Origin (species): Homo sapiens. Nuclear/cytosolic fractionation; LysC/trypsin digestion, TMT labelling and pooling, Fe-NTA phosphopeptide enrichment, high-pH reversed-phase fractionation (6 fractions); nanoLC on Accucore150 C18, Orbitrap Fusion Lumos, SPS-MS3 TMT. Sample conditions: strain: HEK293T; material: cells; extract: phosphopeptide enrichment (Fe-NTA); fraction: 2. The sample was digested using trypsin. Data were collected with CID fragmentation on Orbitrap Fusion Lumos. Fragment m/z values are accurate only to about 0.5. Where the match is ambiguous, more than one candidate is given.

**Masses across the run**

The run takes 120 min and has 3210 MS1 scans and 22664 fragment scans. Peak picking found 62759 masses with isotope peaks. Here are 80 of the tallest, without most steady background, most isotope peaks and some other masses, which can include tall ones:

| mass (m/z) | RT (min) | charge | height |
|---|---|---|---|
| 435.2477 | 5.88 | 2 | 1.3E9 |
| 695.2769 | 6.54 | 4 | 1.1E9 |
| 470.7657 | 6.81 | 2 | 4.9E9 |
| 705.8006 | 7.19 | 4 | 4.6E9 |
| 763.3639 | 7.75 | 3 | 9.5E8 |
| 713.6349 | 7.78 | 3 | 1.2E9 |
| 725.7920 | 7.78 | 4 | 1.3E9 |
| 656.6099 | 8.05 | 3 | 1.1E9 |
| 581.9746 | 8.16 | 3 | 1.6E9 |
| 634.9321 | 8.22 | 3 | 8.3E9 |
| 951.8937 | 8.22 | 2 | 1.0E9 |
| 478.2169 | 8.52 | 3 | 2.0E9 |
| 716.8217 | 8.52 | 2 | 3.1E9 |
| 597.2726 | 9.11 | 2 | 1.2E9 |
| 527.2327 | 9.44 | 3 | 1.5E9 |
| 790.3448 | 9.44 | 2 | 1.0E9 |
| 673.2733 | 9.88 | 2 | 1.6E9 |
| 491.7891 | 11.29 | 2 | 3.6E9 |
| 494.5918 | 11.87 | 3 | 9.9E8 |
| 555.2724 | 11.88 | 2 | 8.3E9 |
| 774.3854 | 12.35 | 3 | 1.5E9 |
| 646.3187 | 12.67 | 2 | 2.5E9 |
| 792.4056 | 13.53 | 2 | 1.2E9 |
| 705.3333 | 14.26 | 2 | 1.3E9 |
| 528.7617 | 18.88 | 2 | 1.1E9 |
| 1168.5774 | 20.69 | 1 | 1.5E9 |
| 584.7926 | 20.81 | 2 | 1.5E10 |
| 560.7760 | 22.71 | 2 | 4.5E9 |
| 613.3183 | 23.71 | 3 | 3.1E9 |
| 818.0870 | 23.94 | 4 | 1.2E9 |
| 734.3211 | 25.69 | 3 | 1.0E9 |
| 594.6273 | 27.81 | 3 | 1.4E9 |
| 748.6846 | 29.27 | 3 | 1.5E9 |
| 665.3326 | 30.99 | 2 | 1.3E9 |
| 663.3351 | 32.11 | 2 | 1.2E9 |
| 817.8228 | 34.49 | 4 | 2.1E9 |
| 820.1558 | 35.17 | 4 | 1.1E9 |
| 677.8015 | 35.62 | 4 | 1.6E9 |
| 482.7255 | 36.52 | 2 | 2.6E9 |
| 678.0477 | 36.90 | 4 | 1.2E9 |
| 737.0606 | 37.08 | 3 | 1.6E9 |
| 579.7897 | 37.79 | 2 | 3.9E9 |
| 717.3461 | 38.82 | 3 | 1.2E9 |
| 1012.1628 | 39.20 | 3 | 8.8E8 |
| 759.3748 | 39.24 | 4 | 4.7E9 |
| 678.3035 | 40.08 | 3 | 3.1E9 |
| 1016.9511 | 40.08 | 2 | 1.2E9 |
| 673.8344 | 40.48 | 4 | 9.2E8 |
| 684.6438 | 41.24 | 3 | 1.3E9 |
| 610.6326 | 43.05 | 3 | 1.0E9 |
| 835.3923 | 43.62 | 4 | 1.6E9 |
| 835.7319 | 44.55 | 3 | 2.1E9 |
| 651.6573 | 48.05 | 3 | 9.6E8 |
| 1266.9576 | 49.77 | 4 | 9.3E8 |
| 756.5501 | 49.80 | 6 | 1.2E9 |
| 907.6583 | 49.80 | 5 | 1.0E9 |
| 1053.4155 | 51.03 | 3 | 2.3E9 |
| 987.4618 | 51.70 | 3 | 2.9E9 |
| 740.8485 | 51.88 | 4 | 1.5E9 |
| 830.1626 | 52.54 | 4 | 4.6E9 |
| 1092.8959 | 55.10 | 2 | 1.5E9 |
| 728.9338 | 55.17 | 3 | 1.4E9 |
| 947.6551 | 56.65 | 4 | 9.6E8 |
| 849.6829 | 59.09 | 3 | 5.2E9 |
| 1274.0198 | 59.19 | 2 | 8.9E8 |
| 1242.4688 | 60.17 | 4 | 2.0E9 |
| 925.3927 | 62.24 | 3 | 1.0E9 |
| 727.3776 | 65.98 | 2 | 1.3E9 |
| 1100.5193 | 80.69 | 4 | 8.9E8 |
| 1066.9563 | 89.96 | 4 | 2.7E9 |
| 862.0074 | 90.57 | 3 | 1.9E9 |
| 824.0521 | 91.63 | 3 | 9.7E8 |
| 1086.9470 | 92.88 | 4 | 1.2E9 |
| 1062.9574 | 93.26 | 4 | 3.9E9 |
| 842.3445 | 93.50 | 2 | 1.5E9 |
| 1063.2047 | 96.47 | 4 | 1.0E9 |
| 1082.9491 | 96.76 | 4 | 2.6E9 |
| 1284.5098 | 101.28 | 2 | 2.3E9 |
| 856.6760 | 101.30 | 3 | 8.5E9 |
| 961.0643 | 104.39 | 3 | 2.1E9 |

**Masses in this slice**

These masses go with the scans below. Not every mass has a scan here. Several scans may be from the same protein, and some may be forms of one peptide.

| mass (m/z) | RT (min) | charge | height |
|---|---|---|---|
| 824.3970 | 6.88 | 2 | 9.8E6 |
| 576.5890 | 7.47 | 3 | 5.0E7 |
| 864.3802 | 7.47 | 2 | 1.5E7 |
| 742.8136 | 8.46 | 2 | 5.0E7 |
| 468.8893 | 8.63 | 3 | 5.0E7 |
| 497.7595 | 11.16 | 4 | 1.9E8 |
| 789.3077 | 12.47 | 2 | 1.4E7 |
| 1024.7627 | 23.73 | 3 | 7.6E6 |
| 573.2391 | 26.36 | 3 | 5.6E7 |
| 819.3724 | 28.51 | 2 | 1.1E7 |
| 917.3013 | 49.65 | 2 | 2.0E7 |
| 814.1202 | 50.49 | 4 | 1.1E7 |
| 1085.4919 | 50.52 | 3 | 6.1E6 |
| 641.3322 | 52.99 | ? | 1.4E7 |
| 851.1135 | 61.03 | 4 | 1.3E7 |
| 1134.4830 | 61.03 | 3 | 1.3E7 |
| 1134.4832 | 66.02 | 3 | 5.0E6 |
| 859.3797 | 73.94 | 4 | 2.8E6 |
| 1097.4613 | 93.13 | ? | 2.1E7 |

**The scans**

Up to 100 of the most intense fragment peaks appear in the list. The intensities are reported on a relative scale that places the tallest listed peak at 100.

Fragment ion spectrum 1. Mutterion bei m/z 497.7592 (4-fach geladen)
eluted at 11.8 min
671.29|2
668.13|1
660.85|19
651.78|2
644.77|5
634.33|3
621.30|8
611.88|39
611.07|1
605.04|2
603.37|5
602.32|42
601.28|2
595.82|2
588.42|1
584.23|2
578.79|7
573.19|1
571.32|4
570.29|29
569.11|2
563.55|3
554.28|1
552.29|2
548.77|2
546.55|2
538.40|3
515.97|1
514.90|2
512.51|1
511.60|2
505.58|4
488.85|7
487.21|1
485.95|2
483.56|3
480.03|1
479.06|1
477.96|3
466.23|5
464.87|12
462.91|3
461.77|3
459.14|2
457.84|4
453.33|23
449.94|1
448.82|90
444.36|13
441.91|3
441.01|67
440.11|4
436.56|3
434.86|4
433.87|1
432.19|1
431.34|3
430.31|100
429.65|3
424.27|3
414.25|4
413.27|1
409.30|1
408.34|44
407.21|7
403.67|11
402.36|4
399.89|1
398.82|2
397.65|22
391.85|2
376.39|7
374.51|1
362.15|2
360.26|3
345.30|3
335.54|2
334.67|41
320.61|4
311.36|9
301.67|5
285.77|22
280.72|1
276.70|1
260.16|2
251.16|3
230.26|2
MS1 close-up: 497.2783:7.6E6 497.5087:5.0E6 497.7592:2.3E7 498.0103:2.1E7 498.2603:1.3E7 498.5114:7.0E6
Match: [TMT6plex]-DRS[Phospho]PPK[TMT6plex]S[Phospho]PEK[TMT6plex], 75%
From: Serine/arginine repetitive matrix protein 2 (SRRM2, Q9UQ35), if the peptide is right
Peak annotations: 602.32 -> y3 | 660.85 -> y7^2 | 441.01 -> y7^3 | 345.30 -> b1 | 570.29 -> b3-H3PO4 | 285.77 -> b3-H3PO4^2 | 334.67 -> b3^2 or b4-H3PO4^2 | 611.88 -> y7-H3PO4^2 or y6^2 | 571.32 -> b3-H3PO4+i | 603.37 -> y3+i

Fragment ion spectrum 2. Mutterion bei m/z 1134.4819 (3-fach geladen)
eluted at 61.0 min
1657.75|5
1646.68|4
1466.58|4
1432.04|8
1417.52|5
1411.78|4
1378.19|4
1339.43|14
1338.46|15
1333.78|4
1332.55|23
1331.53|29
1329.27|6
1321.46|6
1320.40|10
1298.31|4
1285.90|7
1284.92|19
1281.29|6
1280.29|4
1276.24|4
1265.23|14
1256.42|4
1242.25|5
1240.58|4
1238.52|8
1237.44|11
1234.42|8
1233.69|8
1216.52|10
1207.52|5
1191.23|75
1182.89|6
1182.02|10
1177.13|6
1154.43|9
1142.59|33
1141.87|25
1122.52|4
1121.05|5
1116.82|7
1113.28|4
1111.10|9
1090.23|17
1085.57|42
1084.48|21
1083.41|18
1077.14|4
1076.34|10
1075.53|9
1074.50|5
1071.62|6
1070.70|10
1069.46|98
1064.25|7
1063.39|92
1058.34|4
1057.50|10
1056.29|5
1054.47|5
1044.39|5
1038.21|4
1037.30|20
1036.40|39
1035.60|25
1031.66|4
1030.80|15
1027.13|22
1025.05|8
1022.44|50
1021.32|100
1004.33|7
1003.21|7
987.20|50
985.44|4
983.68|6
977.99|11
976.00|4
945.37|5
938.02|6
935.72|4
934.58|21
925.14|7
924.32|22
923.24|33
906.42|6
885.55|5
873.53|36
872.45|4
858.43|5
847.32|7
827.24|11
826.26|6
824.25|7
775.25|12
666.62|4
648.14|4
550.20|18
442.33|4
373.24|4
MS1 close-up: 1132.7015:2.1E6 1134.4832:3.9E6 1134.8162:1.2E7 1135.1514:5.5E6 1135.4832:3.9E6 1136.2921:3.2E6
Match: [TMT6plex]-HGGS[Phospho]PQPLATT[Phospho]PLS[Phospho]QEPVNPPSEAS[Phospho]PTR, 80%; alternatively [TMT6plex]-HGGS[Phospho]PQPLAT[Phospho]TPLS[Phospho]QEPVNPPSEAS[Phospho]PTR, 10%
Same sequence; the site is what is uncertain.
From: Serine/arginine repetitive matrix protein 2 (SRRM2, Q9UQ35)
Peak annotations (best match): 827.24 -> y7 | 1021.32 -> y9 | 1234.42 -> y11 | 1265.23 -> y22^2 | 648.14 -> b4 | 873.53 -> b6 | 1083.41 -> b8 | 1154.43 -> b9 | 1646.68 -> b13 | 1036.40 -> b16^2 | 1084.48 -> b17^2 | 1191.23 -> b19^2 | 1432.04 -> b24^2 | 442.33 -> y4-H3PO4 | 826.26 -> y8-H3PO4 | 923.24 -> y9-H3PO4 | 1233.69 -> y12-H3PO4 | 1657.75 -> y15-H3PO4 | 1025.05 -> y18-H3PO4^2 | 1111.10 -> y20-H3PO4^2 | 550.20 -> b4-H3PO4 | 872.45 -> b7-H3PO4 | 985.44 -> b8-H3PO4 | 1237.44 -> b10-H2O | 1338.46 -> b11-H3PO4 | 858.43 -> b14-H3PO4^2 | 987.20 -> b16-H3PO4^2 | 1027.13 -> b16-H2O^2 | 1035.60 -> b17-H3PO4^2 | 1141.87 -> b19-H3PO4^2 | 1182.02 -> b19-H2O^2 | 775.25 -> b6-H3PO4 or b13-H3PO4^2 | 934.58 -> y17-H3PO4^2 or y16^2 | 1075.53 -> y19-H3PO4^2 or b17-H2O^2 | 1216.52 -> y21^2 or y11-H2O | 1331.53 -> y12 or b22^2 | 1022.44 -> y9+i | 1339.43 -> b11-H3PO4+i

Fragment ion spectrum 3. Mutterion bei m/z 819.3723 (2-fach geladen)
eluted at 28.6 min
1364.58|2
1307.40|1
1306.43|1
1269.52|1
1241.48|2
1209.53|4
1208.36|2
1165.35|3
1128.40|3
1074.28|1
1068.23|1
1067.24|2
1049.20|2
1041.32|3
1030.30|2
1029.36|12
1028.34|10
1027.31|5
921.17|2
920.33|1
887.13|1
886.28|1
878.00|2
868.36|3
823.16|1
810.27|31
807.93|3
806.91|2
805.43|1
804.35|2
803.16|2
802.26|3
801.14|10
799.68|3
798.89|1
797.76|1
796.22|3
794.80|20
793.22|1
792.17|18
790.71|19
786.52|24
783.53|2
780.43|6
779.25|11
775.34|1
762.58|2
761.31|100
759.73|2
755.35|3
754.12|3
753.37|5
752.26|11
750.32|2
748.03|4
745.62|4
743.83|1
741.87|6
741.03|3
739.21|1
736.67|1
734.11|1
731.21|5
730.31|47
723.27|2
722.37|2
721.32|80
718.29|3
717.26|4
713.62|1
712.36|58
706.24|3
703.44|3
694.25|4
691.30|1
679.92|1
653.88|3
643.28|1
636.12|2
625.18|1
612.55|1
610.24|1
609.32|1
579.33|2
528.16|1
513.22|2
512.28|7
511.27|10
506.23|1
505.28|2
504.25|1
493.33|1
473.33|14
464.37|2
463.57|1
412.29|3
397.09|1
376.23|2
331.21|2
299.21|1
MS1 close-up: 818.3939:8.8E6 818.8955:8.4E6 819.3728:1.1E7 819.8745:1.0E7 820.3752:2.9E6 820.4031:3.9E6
Match: [TMT6plex]-S[Phospho]LSGSS[Phospho]PC[Carbamidomethyl]PK[TMT6plex], 70%; alternatively [TMT6plex]-S[Phospho]LS[Phospho]GSSPC[Carbamidomethyl]PK[TMT6plex], 25%
Same sequence; the site is what is uncertain.
From: Serine/arginine repetitive matrix protein 2 (SRRM2, Q9UQ35)
Peak annotations (best match): 473.33 -> y2 | 730.31 -> y4 | 1041.32 -> y7 | 1128.40 -> y8 | 1165.35 -> b8 | 712.36 -> y4-H2O | 412.29 -> b2-H3PO4 | 579.33 -> b3-H2O | 731.21 -> y4+i

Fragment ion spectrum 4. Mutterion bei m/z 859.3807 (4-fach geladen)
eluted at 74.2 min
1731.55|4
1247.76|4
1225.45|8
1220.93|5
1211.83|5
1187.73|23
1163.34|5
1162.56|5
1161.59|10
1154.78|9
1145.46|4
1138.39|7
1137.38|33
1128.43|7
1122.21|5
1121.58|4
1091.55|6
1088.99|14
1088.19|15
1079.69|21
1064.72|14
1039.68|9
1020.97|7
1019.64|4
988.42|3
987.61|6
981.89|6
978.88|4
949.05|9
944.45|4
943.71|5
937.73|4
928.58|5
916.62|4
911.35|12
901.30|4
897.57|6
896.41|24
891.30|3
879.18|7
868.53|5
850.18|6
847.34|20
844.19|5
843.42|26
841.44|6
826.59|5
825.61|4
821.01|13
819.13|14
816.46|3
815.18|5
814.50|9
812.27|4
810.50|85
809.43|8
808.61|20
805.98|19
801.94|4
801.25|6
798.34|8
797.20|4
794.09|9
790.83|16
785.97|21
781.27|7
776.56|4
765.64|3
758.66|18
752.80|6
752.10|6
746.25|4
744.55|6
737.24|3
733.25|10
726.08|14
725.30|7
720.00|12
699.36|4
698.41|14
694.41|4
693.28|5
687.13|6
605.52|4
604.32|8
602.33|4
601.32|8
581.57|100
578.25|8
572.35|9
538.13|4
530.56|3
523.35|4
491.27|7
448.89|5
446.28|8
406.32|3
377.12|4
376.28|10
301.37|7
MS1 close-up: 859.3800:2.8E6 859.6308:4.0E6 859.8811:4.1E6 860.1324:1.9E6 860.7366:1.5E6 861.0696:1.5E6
Match: [TMT6plex]-S[Phospho]ATRPS[Phospho]PS[Phospho]PERSS[Phospho]TGPEPPAPTPLLAER, 20%; alternatively [TMT6plex]-S[Phospho]ATRPS[Phospho]PS[Phospho]PERS[Phospho]STGPEPPAPTPLLAER, 20%; alternatively [TMT6plex]-S[Phospho]ATRPS[Phospho]PS[Phospho]PERSST[Phospho]GPEPPAPTPLLAER, 10%; alternatively [TMT6plex]-SAT[Phospho]RPS[Phospho]PS[Phospho]PERSS[Phospho]TGPEPPAPTPLLAER, 10%
Same sequence; the site is what is uncertain.
From: Serine/arginine repetitive matrix protein 2 (SRRM2, Q9UQ35), if the peptide is right
Peak annotations (best match): 601.32 -> y5 | 698.41 -> y6 | 896.41 -> y8 | 1064.72 -> y10 | 1161.59 -> y11 | 581.57 -> y11^2 | 1091.55 -> y20^2 | 725.30 -> b4 | 1137.38 -> b17^2 | 446.28 -> b6-H3PO4^2 | 578.25 -> b8-H3PO4^2 | 726.08 -> b17-H3PO4^3 | 1220.93 -> b20-H3PO4^2 | 814.50 -> b20-H3PO4^3 | 758.66 -> b17^3 or b18-H3PO4^3 | 810.50 -> y22-H2O^3 or y22-NH3^3 | 602.33 -> y5+i | 699.36 -> y6+i | 897.57 -> y8+i | 1162.56 -> y11+i

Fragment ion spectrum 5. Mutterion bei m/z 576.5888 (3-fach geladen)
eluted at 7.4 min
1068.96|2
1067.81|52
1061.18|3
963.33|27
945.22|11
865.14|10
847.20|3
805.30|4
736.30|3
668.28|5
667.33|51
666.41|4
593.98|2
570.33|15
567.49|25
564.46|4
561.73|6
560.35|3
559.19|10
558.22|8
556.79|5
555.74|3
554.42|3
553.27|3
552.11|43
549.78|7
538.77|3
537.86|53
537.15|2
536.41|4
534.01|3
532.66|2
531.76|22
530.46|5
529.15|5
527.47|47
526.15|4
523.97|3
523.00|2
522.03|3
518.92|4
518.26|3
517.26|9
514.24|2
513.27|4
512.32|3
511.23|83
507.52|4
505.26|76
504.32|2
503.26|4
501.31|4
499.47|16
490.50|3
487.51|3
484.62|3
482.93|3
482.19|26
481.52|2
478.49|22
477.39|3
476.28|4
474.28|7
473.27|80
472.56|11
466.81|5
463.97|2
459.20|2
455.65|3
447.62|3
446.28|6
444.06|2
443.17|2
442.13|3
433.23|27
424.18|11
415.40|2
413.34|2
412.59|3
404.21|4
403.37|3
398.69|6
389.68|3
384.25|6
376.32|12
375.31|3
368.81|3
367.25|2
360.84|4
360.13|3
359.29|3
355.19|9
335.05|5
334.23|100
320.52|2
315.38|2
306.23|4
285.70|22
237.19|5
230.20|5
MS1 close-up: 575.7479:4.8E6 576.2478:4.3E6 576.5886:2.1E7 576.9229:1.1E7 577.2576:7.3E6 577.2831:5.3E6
Match: [TMT6plex]-S[Phospho]RSS[Phospho]SS[Phospho]PPPK[TMT6plex], 45%; alternatively [TMT6plex]-S[Phospho]RS[Phospho]SSS[Phospho]PPPK[TMT6plex], 40%; alternatively [TMT6plex]-SRS[Phospho]S[Phospho]SS[Phospho]PPPK[TMT6plex], 10%
Same sequence; the site is what is uncertain.
From: Serine/arginine repetitive matrix protein 2 (SRRM2, Q9UQ35)
Peak annotations (best match): 376.32 -> y1 | 473.27 -> y2 | 570.33 -> y3 | 285.70 -> y3^2 | 667.33 -> y4 | 334.23 -> y4^2 | 355.19 -> b4-H3PO4^2 | 398.69 -> b5-H3PO4^2 | 963.33 -> b6-H3PO4 | 482.19 -> b6-H3PO4^2 | 474.28 -> y2+i | 668.28 -> y4+i

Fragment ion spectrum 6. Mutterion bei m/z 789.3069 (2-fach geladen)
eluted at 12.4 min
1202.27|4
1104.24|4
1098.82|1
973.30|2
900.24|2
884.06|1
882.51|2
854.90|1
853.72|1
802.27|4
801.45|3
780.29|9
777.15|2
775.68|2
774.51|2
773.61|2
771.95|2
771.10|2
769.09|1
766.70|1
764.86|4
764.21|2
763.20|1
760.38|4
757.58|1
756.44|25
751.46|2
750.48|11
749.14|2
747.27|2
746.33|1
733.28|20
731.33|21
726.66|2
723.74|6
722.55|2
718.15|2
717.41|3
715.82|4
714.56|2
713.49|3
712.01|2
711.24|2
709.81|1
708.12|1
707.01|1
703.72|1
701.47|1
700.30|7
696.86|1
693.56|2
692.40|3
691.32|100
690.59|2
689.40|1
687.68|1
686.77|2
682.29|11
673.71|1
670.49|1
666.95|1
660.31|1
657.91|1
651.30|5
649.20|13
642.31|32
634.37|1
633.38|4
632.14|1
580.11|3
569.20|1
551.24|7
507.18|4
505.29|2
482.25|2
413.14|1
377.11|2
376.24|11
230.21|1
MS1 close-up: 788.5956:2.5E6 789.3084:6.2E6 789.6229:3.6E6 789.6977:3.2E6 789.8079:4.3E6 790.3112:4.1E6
Match: [TMT6plex]-S[Phospho]NS[Phospho]S[Phospho]PEMK[TMT6plex], 80%
From: Serine/arginine repetitive matrix protein 2 (SRRM2, Q9UQ35), if the peptide is right
Peak annotations: 376.24 -> y1 | 507.18 -> y2 | 733.28 -> y4 | 900.24 -> y5 | 1202.27 -> b7 | 802.27 -> y5-H3PO4 | 413.14 -> b2-H3PO4 | 580.11 -> b3-H3PO4 | 747.27 -> b4-H3PO4 | 973.30 -> b6-H3PO4 | 1104.24 -> b7-H3PO4 | 780.29 -> prec-H2O^2 | 377.11 -> y1+i

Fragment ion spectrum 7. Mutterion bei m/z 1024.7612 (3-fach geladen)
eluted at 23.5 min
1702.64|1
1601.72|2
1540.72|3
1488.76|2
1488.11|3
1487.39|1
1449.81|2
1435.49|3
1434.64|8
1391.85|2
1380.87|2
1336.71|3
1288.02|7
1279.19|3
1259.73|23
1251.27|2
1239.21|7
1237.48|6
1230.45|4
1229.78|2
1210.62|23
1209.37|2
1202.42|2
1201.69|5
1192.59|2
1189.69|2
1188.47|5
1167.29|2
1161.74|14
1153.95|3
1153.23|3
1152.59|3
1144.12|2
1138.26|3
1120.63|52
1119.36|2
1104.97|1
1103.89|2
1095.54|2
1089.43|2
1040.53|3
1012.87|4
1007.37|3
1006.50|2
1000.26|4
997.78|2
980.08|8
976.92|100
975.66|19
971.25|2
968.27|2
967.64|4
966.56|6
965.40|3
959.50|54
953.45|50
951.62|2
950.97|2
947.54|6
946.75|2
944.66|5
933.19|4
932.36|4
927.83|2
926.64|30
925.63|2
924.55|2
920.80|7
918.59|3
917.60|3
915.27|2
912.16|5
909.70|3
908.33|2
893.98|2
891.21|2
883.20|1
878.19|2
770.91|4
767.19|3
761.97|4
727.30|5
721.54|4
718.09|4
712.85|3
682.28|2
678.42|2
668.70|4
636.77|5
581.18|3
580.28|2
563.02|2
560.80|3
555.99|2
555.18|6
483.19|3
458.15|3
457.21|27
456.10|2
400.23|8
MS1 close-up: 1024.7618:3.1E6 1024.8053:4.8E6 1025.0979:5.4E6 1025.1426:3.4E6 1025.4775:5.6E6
Match: [TMT6plex]-SGT[Phospho]PPRQGS[Phospho]ITS[Phospho]PQANEQSVT[Phospho]PQR, 35%; alternatively [TMT6plex]-S[Phospho]GTPPRQGS[Phospho]ITS[Phospho]PQANEQSVT[Phospho]PQR, 25%; alternatively [TMT6plex]-SGT[Phospho]PPRQGS[Phospho]ITS[Phospho]PQANEQS[Phospho]VTPQR, 10%; alternatively [TMT6plex]-SGT[Phospho]PPRQGS[Phospho]IT[Phospho]SPQANEQSVT[Phospho]PQR, 10%
Same sequence; the site is what is uncertain.
From: Serine/arginine repetitive matrix protein 2 (SRRM2, Q9UQ35), if the peptide is right
Peak annotations (best match): 400.23 -> y3 | 581.18 -> y4 | 1434.64 -> y12 | 718.09 -> y12^2 | 1702.64 -> y14 | 1259.73 -> y21^2 | 555.18 -> b3 | 932.36 -> b14^2 | 1089.43 -> b17^2 | 483.19 -> y4-H3PO4 | 926.64 -> y8-H3PO4 | 1007.37 -> y8-NH3 | 1120.63 -> y9-H2O | 1210.62 -> y21-H3PO4^2 | 457.21 -> b3-H3PO4 | 636.77 -> b10-H3PO4^2 | 1540.72 -> b12-H3PO4 | 770.91 -> b12-H3PO4^2 | 975.66 -> b16-H3PO4^2 | 1288.02 -> b21-H3PO4^2 | 458.15 -> b3-H3PO4+i | 555.99 -> b3+i | 927.83 -> y8-H3PO4+i | 1435.49 -> y12+i

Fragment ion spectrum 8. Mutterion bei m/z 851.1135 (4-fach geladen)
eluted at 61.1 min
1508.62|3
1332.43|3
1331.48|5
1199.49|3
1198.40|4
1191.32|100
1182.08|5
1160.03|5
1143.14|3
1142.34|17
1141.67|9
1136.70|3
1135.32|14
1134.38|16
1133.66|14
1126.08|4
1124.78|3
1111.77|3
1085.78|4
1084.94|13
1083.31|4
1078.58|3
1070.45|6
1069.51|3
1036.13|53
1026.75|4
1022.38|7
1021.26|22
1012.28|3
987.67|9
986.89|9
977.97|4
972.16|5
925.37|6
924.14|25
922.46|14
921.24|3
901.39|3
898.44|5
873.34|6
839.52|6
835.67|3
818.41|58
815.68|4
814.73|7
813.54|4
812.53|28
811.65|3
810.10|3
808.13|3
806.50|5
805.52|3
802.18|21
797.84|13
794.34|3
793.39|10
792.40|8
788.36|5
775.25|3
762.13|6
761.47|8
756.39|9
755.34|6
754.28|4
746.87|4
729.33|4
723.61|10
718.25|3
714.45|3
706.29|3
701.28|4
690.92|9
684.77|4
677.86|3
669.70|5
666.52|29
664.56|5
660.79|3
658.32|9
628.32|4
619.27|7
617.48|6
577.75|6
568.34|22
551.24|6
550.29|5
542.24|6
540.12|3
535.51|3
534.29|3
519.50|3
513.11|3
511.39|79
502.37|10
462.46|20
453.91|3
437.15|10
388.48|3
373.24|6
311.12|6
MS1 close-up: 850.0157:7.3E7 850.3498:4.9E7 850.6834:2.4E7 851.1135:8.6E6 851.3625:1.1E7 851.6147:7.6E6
Match: [TMT6plex]-HGGS[Phospho]PQPLATT[Phospho]PLS[Phospho]QEPVNPPSEAS[Phospho]PTR, 55%; alternatively [TMT6plex]-HGGS[Phospho]PQPLAT[Phospho]TPLS[Phospho]QEPVNPPSEAS[Phospho]PTR, 20%; alternatively [TMT6plex]-HGGS[Phospho]PQPLAT[Phospho]T[Phospho]PLSQEPVNPPSEAS[Phospho]PTR, 10%
Same sequence; the site is what is uncertain.
From: Serine/arginine repetitive matrix protein 2 (SRRM2, Q9UQ35)
Peak annotations (best match): 540.12 -> y4 | 924.14 -> y8 | 1021.26 -> y9 | 511.39 -> y9^2 | 568.34 -> y10^2 | 666.52 -> y12^2 | 1160.03 -> y20^2 | 873.34 -> b6 | 1083.31 -> b8 | 1036.13 -> b16^2 | 1134.38 -> b18^2 | 1191.32 -> b19^2 | 513.11 -> y5-H3PO4 | 729.33 -> y7-H3PO4 | 550.29 -> b4-H3PO4 | 669.70 -> b11-H3PO4^2 | 718.25 -> b12-H3PO4^2 | 922.46 -> b15-H3PO4^2 | 986.89 -> b16-H3PO4^2 | 1142.34 -> b19-H3PO4^2 | 437.15 -> b6^2 or b7-H3PO4^2 | 462.46 -> y8^2 or y9-H3PO4^2 | 1084.94 -> b18-H3PO4^2 or b17^2 | 1022.38 -> y9+i

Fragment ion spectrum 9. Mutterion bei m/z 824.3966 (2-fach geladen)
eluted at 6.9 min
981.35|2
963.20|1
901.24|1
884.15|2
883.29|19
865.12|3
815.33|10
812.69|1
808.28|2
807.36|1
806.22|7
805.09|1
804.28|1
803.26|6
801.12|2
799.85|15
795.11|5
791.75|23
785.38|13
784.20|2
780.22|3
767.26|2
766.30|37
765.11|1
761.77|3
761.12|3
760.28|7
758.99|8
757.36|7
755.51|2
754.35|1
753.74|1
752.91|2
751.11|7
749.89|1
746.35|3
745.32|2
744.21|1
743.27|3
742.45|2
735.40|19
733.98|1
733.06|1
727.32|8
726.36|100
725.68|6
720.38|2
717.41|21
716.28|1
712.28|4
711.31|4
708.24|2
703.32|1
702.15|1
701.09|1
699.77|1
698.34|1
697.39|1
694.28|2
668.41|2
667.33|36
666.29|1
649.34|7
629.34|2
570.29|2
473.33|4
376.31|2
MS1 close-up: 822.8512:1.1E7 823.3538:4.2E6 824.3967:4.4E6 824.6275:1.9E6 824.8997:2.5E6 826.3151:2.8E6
Match: [TMT6plex]-SRSS[Phospho]SS[Phospho]PPPK[TMT6plex], 35%; alternatively [TMT6plex]-SRS[Phospho]SSS[Phospho]PPPK[TMT6plex], 35%; alternatively [TMT6plex]-S[Phospho]RSSSS[Phospho]PPPK[TMT6plex], 15%
Same sequence; the site is what is uncertain.
From: Serine/arginine repetitive matrix protein 2 (SRRM2, Q9UQ35)
Peak annotations (best match): 570.29 -> y3 | 667.33 -> y4 | 981.35 -> b6 | 649.34 -> y4-H2O | 629.34 -> b4-H3PO4 | 883.29 -> b6-H3PO4 | 815.33 -> prec-H2O^2 | 668.41 -> y4+i | 884.15 -> b6-H3PO4+i

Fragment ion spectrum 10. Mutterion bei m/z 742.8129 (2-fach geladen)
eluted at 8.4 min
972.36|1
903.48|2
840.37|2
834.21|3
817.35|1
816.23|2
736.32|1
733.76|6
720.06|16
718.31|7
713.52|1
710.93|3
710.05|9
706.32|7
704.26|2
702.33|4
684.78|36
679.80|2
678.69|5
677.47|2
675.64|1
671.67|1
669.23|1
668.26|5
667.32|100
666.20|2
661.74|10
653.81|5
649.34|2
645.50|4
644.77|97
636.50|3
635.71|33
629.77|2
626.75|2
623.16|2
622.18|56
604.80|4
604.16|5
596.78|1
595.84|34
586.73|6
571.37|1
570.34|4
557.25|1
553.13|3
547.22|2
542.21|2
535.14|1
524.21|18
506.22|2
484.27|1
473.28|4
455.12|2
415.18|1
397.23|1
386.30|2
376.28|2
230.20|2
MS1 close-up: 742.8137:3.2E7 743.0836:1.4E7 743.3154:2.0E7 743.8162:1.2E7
Match: [TMT6plex]-S[Phospho]SS[Phospho]S[Phospho]PPPK[TMT6plex], 85%; alternatively [TMT6plex]-SS[Phospho]S[Phospho]S[Phospho]PPPK[TMT6plex], 10%
Same sequence; the site is what is uncertain.
From: Serine/arginine repetitive matrix protein 2 (SRRM2, Q9UQ35)
Peak annotations (best match): 473.28 -> y2 | 570.34 -> y3 | 667.32 -> y4 | 649.34 -> y4-H2O | 903.48 -> y6-H3PO4 | 386.30 -> b2-H3PO4 | 553.13 -> b3-H3PO4 | 720.06 -> b4-H3PO4 | 733.76 -> prec-H2O^2 | 571.37 -> y3+i | 668.26 -> y4+i

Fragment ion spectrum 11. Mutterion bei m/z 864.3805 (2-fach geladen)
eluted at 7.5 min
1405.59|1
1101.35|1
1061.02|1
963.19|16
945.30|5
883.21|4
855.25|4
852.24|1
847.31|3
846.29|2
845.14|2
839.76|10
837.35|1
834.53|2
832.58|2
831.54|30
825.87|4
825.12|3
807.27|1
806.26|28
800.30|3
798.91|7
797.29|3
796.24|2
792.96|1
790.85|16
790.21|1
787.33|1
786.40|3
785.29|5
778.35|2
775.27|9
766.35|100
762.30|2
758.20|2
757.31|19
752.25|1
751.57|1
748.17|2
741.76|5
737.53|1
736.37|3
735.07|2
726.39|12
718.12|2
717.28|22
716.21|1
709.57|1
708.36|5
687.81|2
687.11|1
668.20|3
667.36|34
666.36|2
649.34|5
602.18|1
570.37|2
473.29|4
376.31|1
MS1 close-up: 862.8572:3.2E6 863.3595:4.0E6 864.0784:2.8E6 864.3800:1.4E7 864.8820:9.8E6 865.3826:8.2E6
Match: [TMT6plex]-S[Phospho]RS[Phospho]SSS[Phospho]PPPK[TMT6plex], 30%; alternatively [TMT6plex]-S[Phospho]RSS[Phospho]SS[Phospho]PPPK[TMT6plex], 25%; alternatively [TMT6plex]-SRS[Phospho]S[Phospho]SS[Phospho]PPPK[TMT6plex], 10%
Same sequence; the site is what is uncertain.
From: Serine/arginine repetitive matrix protein 2 (SRRM2, Q9UQ35), if the peptide is right
Peak annotations (best match): 473.29 -> y2 | 570.37 -> y3 | 667.36 -> y4 | 666.36 -> y9^2 | 649.34 -> y4-H2O | 736.37 -> y5-H3PO4 | 963.19 -> b6-H3PO4 | 668.20 -> y4+i | 737.53 -> y5-H3PO4+i

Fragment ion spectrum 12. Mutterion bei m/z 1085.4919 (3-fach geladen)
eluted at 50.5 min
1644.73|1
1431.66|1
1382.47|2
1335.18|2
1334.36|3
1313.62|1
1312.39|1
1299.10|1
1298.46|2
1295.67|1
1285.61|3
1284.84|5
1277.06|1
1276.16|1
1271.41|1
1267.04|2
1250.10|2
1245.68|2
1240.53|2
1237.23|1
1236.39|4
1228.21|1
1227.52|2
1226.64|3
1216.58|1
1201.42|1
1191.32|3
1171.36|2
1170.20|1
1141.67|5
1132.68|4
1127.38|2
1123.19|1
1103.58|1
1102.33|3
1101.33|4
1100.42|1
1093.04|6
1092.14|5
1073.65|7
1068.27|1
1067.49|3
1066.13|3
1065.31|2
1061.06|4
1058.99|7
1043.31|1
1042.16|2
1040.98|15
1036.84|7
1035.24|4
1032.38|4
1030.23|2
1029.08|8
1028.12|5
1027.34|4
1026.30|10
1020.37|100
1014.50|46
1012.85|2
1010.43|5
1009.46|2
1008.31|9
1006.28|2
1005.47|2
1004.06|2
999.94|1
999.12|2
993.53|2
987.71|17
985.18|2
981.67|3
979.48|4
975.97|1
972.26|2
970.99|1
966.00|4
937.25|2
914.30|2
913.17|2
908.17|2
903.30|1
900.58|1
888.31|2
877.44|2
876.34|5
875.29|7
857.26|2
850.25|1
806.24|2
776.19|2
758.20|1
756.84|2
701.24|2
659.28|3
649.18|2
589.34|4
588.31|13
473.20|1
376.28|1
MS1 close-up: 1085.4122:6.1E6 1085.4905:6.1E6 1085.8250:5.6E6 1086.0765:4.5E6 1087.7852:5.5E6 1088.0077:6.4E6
Match: [TMT6plex]-GEGDAPFS[Phospho]EPGTTSTQRPSS[Phospho]PETATK[TMT6plex] with an M+1 precursor, 85%
From: Serine/arginine repetitive matrix protein 2 (SRRM2, Q9UQ35)
Peak annotations: 1226.64 -> y9 | 1028.12 -> y17^2 | 588.31 -> b4 | 659.28 -> b5 | 1014.50 -> b17^2 | 1127.38 -> y19-H3PO4^2 | 1005.47 -> b17-H2O^2 | 589.34 -> b4+i | 1227.52 -> y9+i

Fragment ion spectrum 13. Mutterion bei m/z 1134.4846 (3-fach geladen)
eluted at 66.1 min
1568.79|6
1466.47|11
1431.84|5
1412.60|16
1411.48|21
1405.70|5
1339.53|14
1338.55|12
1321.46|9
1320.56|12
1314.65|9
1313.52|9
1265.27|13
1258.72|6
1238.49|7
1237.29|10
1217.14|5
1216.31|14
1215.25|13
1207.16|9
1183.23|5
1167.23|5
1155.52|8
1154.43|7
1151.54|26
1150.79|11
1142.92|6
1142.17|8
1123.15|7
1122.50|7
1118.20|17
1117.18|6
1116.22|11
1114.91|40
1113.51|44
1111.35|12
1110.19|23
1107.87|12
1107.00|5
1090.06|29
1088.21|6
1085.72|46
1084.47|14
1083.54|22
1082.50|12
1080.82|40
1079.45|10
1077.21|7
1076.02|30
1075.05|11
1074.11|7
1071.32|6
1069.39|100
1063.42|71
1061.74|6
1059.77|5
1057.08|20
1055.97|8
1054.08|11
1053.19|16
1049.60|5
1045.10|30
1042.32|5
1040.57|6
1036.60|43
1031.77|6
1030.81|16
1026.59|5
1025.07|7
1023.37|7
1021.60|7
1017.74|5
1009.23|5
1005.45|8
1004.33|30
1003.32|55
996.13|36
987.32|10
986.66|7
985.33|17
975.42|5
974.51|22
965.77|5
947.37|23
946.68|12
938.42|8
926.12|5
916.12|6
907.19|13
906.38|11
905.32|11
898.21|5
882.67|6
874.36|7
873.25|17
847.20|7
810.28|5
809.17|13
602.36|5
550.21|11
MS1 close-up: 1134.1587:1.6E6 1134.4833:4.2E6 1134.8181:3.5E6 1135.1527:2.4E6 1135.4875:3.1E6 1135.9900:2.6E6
Match: [TMT6plex]-HGGS[Phospho]PQPLATTPLS[Phospho]QEPVNPPS[Phospho]EAS[Phospho]PTR, 30%; alternatively [TMT6plex]-HGGS[Phospho]PQPLATTPLS[Phospho]QEPVNPPSEAS[Phospho]PT[Phospho]R, 20%; alternatively [TMT6plex]-HGGS[Phospho]PQPLATT[Phospho]PLSQEPVNPPS[Phospho]EAS[Phospho]PTR, 10%; alternatively [TMT6plex]-HGGS[Phospho]PQPLATT[Phospho]PLSQEPVNPPSEAS[Phospho]PT[Phospho]R, 5%
Same sequence; the site is what is uncertain.
From: Serine/arginine repetitive matrix protein 2 (SRRM2, Q9UQ35), if the peptide is right
Peak annotations (best match): 907.19 -> y7 | 1215.25 -> y10 | 1314.65 -> y11 | 1411.48 -> y12 | 1023.37 -> y17^2 | 1074.11 -> y18^2 | 1265.27 -> y22^2 | 873.25 -> b6 | 1083.54 -> b8 | 1154.43 -> b9 | 996.13 -> b16^2 | 1431.84 -> b24^2 | 809.17 -> y7-H3PO4 | 906.38 -> y8-H3PO4 | 1003.32 -> y9-H3PO4 | 1313.52 -> y12-H3PO4 | 926.12 -> y16-H3PO4^2 | 1025.07 -> y18-H3PO4^2 | 550.21 -> b4-H3PO4 | 1258.72 -> b11-H3PO4 | 1338.55 -> b11-H2O | 1339.53 -> b11-NH3 | 882.67 -> b15-H3PO4^2 | 810.28 -> y7-H3PO4+i | 874.36 -> b6+i | 1084.47 -> b8+i | 1412.60 -> y12+i

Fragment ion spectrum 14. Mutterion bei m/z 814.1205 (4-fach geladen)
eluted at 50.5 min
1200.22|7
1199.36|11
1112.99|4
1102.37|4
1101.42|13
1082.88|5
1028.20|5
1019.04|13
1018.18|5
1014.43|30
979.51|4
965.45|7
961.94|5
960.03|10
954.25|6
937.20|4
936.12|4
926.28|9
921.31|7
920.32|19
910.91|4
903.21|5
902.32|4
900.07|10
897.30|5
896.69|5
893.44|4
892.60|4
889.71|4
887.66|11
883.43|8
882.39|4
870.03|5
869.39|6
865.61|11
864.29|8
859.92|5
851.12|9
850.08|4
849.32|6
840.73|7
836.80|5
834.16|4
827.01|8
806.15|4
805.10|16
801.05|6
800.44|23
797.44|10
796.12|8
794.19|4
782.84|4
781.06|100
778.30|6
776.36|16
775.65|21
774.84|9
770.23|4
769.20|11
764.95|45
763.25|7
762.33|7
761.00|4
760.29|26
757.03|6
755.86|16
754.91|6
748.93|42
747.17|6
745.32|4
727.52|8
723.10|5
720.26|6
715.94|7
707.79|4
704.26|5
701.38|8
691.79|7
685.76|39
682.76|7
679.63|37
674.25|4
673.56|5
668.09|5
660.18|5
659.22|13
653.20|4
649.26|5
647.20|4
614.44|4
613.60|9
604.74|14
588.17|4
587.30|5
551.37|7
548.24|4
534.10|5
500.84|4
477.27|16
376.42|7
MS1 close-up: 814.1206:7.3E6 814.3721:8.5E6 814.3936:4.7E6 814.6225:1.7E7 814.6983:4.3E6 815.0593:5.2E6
Match: [TMT6plex]-GEGDAPFS[Phospho]EPGTTSTQRPSS[Phospho]PETATK[TMT6plex], 70%; alternatively [TMT6plex]-GEGDAPFS[Phospho]EPGTTSTQRPS[Phospho]SPETATK[TMT6plex], 10%; alternatively [TMT6plex]-GEGDAPFS[Phospho]EPGTTSTQRPSSPET[Phospho]ATK[TMT6plex], 10%
Same sequence; the site is what is uncertain.
From: Serine/arginine repetitive matrix protein 2 (SRRM2, Q9UQ35)
Peak annotations (best match): 477.27 -> y2 | 548.24 -> y3 | 649.26 -> y4 | 755.86 -> y11^2 | 685.76 -> y17^3 | 659.22 -> b5 | 1199.36 -> b9 | 760.29 -> y5-H2O | 1019.04 -> y17-H2O^2 | 1101.42 -> b9-H3PO4 | 769.20 -> b13-H2O^2 | 887.66 -> b16-H3PO4^2 | 965.45 -> b17-H3PO4^2 | 1014.43 -> b17^2 or b18-H3PO4^2 | 660.18 -> b5+i | 1102.37 -> b9-H3PO4+i | 1200.22 -> b9+i

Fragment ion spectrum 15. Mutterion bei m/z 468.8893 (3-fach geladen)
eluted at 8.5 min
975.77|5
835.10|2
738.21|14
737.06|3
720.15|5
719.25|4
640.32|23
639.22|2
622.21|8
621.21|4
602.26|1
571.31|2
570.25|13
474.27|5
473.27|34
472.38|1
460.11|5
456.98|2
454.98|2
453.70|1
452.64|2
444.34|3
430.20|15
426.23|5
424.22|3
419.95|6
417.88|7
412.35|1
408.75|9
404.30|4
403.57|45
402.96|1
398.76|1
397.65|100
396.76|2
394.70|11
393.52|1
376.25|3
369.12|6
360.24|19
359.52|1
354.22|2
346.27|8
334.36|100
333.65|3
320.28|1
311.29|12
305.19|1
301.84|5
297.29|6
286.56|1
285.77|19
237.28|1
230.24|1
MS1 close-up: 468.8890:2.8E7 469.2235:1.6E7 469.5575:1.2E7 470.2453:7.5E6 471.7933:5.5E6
Match: [TMT6plex]-S[Phospho]SSS[Phospho]PPPK[TMT6plex], 30%; alternatively [TMT6plex]-SS[Phospho]SS[Phospho]PPPK[TMT6plex], 30%; alternatively [TMT6plex]-SSS[Phospho]S[Phospho]PPPK[TMT6plex], 15%; alternatively [TMT6plex]-S[Phospho]S[Phospho]SSPPPK[TMT6plex], 10%
Same sequence; the site is what is uncertain.
From: Serine/arginine repetitive matrix protein 2 (SRRM2, Q9UQ35)
Peak annotations (best match): 376.25 -> y1 | 473.27 -> y2 | 570.25 -> y3 | 285.77 -> y3^2 | 334.36 -> y4^2 | 738.21 -> b4 | 408.75 -> y5-H2O^2 | 640.32 -> b4-H3PO4 | 720.15 -> b4-H2O | 474.27 -> y2+i

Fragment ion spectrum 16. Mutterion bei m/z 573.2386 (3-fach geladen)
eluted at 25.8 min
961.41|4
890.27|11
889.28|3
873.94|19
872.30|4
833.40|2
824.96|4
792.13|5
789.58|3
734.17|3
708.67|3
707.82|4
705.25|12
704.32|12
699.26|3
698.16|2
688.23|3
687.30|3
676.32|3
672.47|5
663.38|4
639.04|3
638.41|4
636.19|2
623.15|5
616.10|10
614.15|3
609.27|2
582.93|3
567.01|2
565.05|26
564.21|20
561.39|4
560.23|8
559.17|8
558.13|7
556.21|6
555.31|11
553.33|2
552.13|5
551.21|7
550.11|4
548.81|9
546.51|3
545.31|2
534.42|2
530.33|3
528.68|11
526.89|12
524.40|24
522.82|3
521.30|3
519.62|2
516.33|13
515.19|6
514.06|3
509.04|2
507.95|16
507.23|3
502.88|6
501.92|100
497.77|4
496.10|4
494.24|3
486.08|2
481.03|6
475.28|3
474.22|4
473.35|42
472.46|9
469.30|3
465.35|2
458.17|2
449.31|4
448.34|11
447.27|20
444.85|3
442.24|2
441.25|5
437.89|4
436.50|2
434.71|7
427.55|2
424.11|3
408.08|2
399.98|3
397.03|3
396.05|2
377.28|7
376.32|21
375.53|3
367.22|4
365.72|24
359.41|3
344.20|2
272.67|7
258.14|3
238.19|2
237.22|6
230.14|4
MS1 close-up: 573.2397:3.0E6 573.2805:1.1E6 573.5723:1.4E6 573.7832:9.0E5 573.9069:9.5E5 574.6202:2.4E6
Match: [TMT6plex]-S[Phospho]LS[Phospho]GSS[Phospho]PC[Carbamidomethyl]PK[TMT6plex], 55%; alternatively [TMT6plex]-S[Phospho]LSGS[Phospho]S[Phospho]PC[Carbamidomethyl]PK[TMT6plex], 25%; alternatively [TMT6plex]-SLS[Phospho]GS[Phospho]S[Phospho]PC[Carbamidomethyl]PK[TMT6plex], 15%
Same sequence; the site is what is uncertain.
From: Serine/arginine repetitive matrix protein 2 (SRRM2, Q9UQ35)
Peak annotations (best match): 376.32 -> y1 | 473.35 -> y2 | 365.72 -> y4^2 | 472.46 -> y7-H3PO4^2 | 636.19 -> b4-H3PO4 | 890.27 -> b6-H3PO4 | 377.28 -> y1+i | 474.22 -> y2+i

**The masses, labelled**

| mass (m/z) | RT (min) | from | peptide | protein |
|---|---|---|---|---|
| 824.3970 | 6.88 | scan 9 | [TMT6plex]-SRSS[Phospho]SS[Phospho]PPPK[TMT6plex] (site uncertain) | SRRM2 |
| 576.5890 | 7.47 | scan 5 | [TMT6plex]-S[Phospho]RSS[Phospho]SS[Phospho]PPPK[TMT6plex] (site uncertain) | SRRM2 |
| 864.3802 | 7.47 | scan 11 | [TMT6plex]-S[Phospho]RS[Phospho]SSS[Phospho]PPPK[TMT6plex] (only a guess) | SRRM2, if the peptide is right |
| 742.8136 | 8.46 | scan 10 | [TMT6plex]-S[Phospho]SS[Phospho]S[Phospho]PPPK[TMT6plex] (site uncertain) | SRRM2 |
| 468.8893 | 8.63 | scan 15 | [TMT6plex]-S[Phospho]SSS[Phospho]PPPK[TMT6plex] (site uncertain) | SRRM2 |
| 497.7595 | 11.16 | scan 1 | [TMT6plex]-DRS[Phospho]PPK[TMT6plex]S[Phospho]PEK[TMT6plex] (uncertain) | SRRM2, if the peptide is right |
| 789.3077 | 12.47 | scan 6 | [TMT6plex]-S[Phospho]NS[Phospho]S[Phospho]PEMK[TMT6plex] (uncertain) | SRRM2, if the peptide is right |
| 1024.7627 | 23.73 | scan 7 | [TMT6plex]-SGT[Phospho]PPRQGS[Phospho]ITS[Phospho]PQANEQSVT[Phospho]PQR (only a guess) | SRRM2, if the peptide is right |
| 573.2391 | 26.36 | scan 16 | [TMT6plex]-S[Phospho]LS[Phospho]GSS[Phospho]PC[Carbamidomethyl]PK[TMT6plex] (site uncertain) | SRRM2 |
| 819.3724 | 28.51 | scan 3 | [TMT6plex]-S[Phospho]LSGSS[Phospho]PC[Carbamidomethyl]PK[TMT6plex] (site uncertain) | SRRM2 |
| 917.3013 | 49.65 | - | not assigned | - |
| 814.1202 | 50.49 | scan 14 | [TMT6plex]-GEGDAPFS[Phospho]EPGTTSTQRPSS[Phospho]PETATK[TMT6plex] (site uncertain) | SRRM2 |
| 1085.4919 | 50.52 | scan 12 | [TMT6plex]-GEGDAPFS[Phospho]EPGTTSTQRPSS[Phospho]PETATK[TMT6plex] with an M+1 precursor | SRRM2 |
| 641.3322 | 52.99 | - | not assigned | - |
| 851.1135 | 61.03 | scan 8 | [TMT6plex]-HGGS[Phospho]PQPLATT[Phospho]PLS[Phospho]QEPVNPPSEAS[Phospho]PTR (site uncertain) | SRRM2 |
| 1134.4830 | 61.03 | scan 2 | [TMT6plex]-HGGS[Phospho]PQPLATT[Phospho]PLS[Phospho]QEPVNPPSEAS[Phospho]PTR (site uncertain) | SRRM2 |
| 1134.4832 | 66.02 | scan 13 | [TMT6plex]-HGGS[Phospho]PQPLATTPLS[Phospho]QEPVNPPS[Phospho]EAS[Phospho]PTR (only a guess) | SRRM2, if the peptide is right |
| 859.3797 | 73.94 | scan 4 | [TMT6plex]-S[Phospho]ATRPS[Phospho]PS[Phospho]PERSS[Phospho]TGPEPPAPTPLLAER (only a guess) | SRRM2, if the peptide is right |
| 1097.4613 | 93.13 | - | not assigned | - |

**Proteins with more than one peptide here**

- Scans 2, 3, 5, 8, 9, 10, 12, 14, 15 and 16: 5 peptides of Serine/arginine repetitive matrix protein 2 (SRRM2, Q9UQ35). These scans cover residues 304-329, 374-401, 778-787 and 815-824 of its 2752 residues. Scans 1, 4, 6, 7, 11 and 13 may belong here too.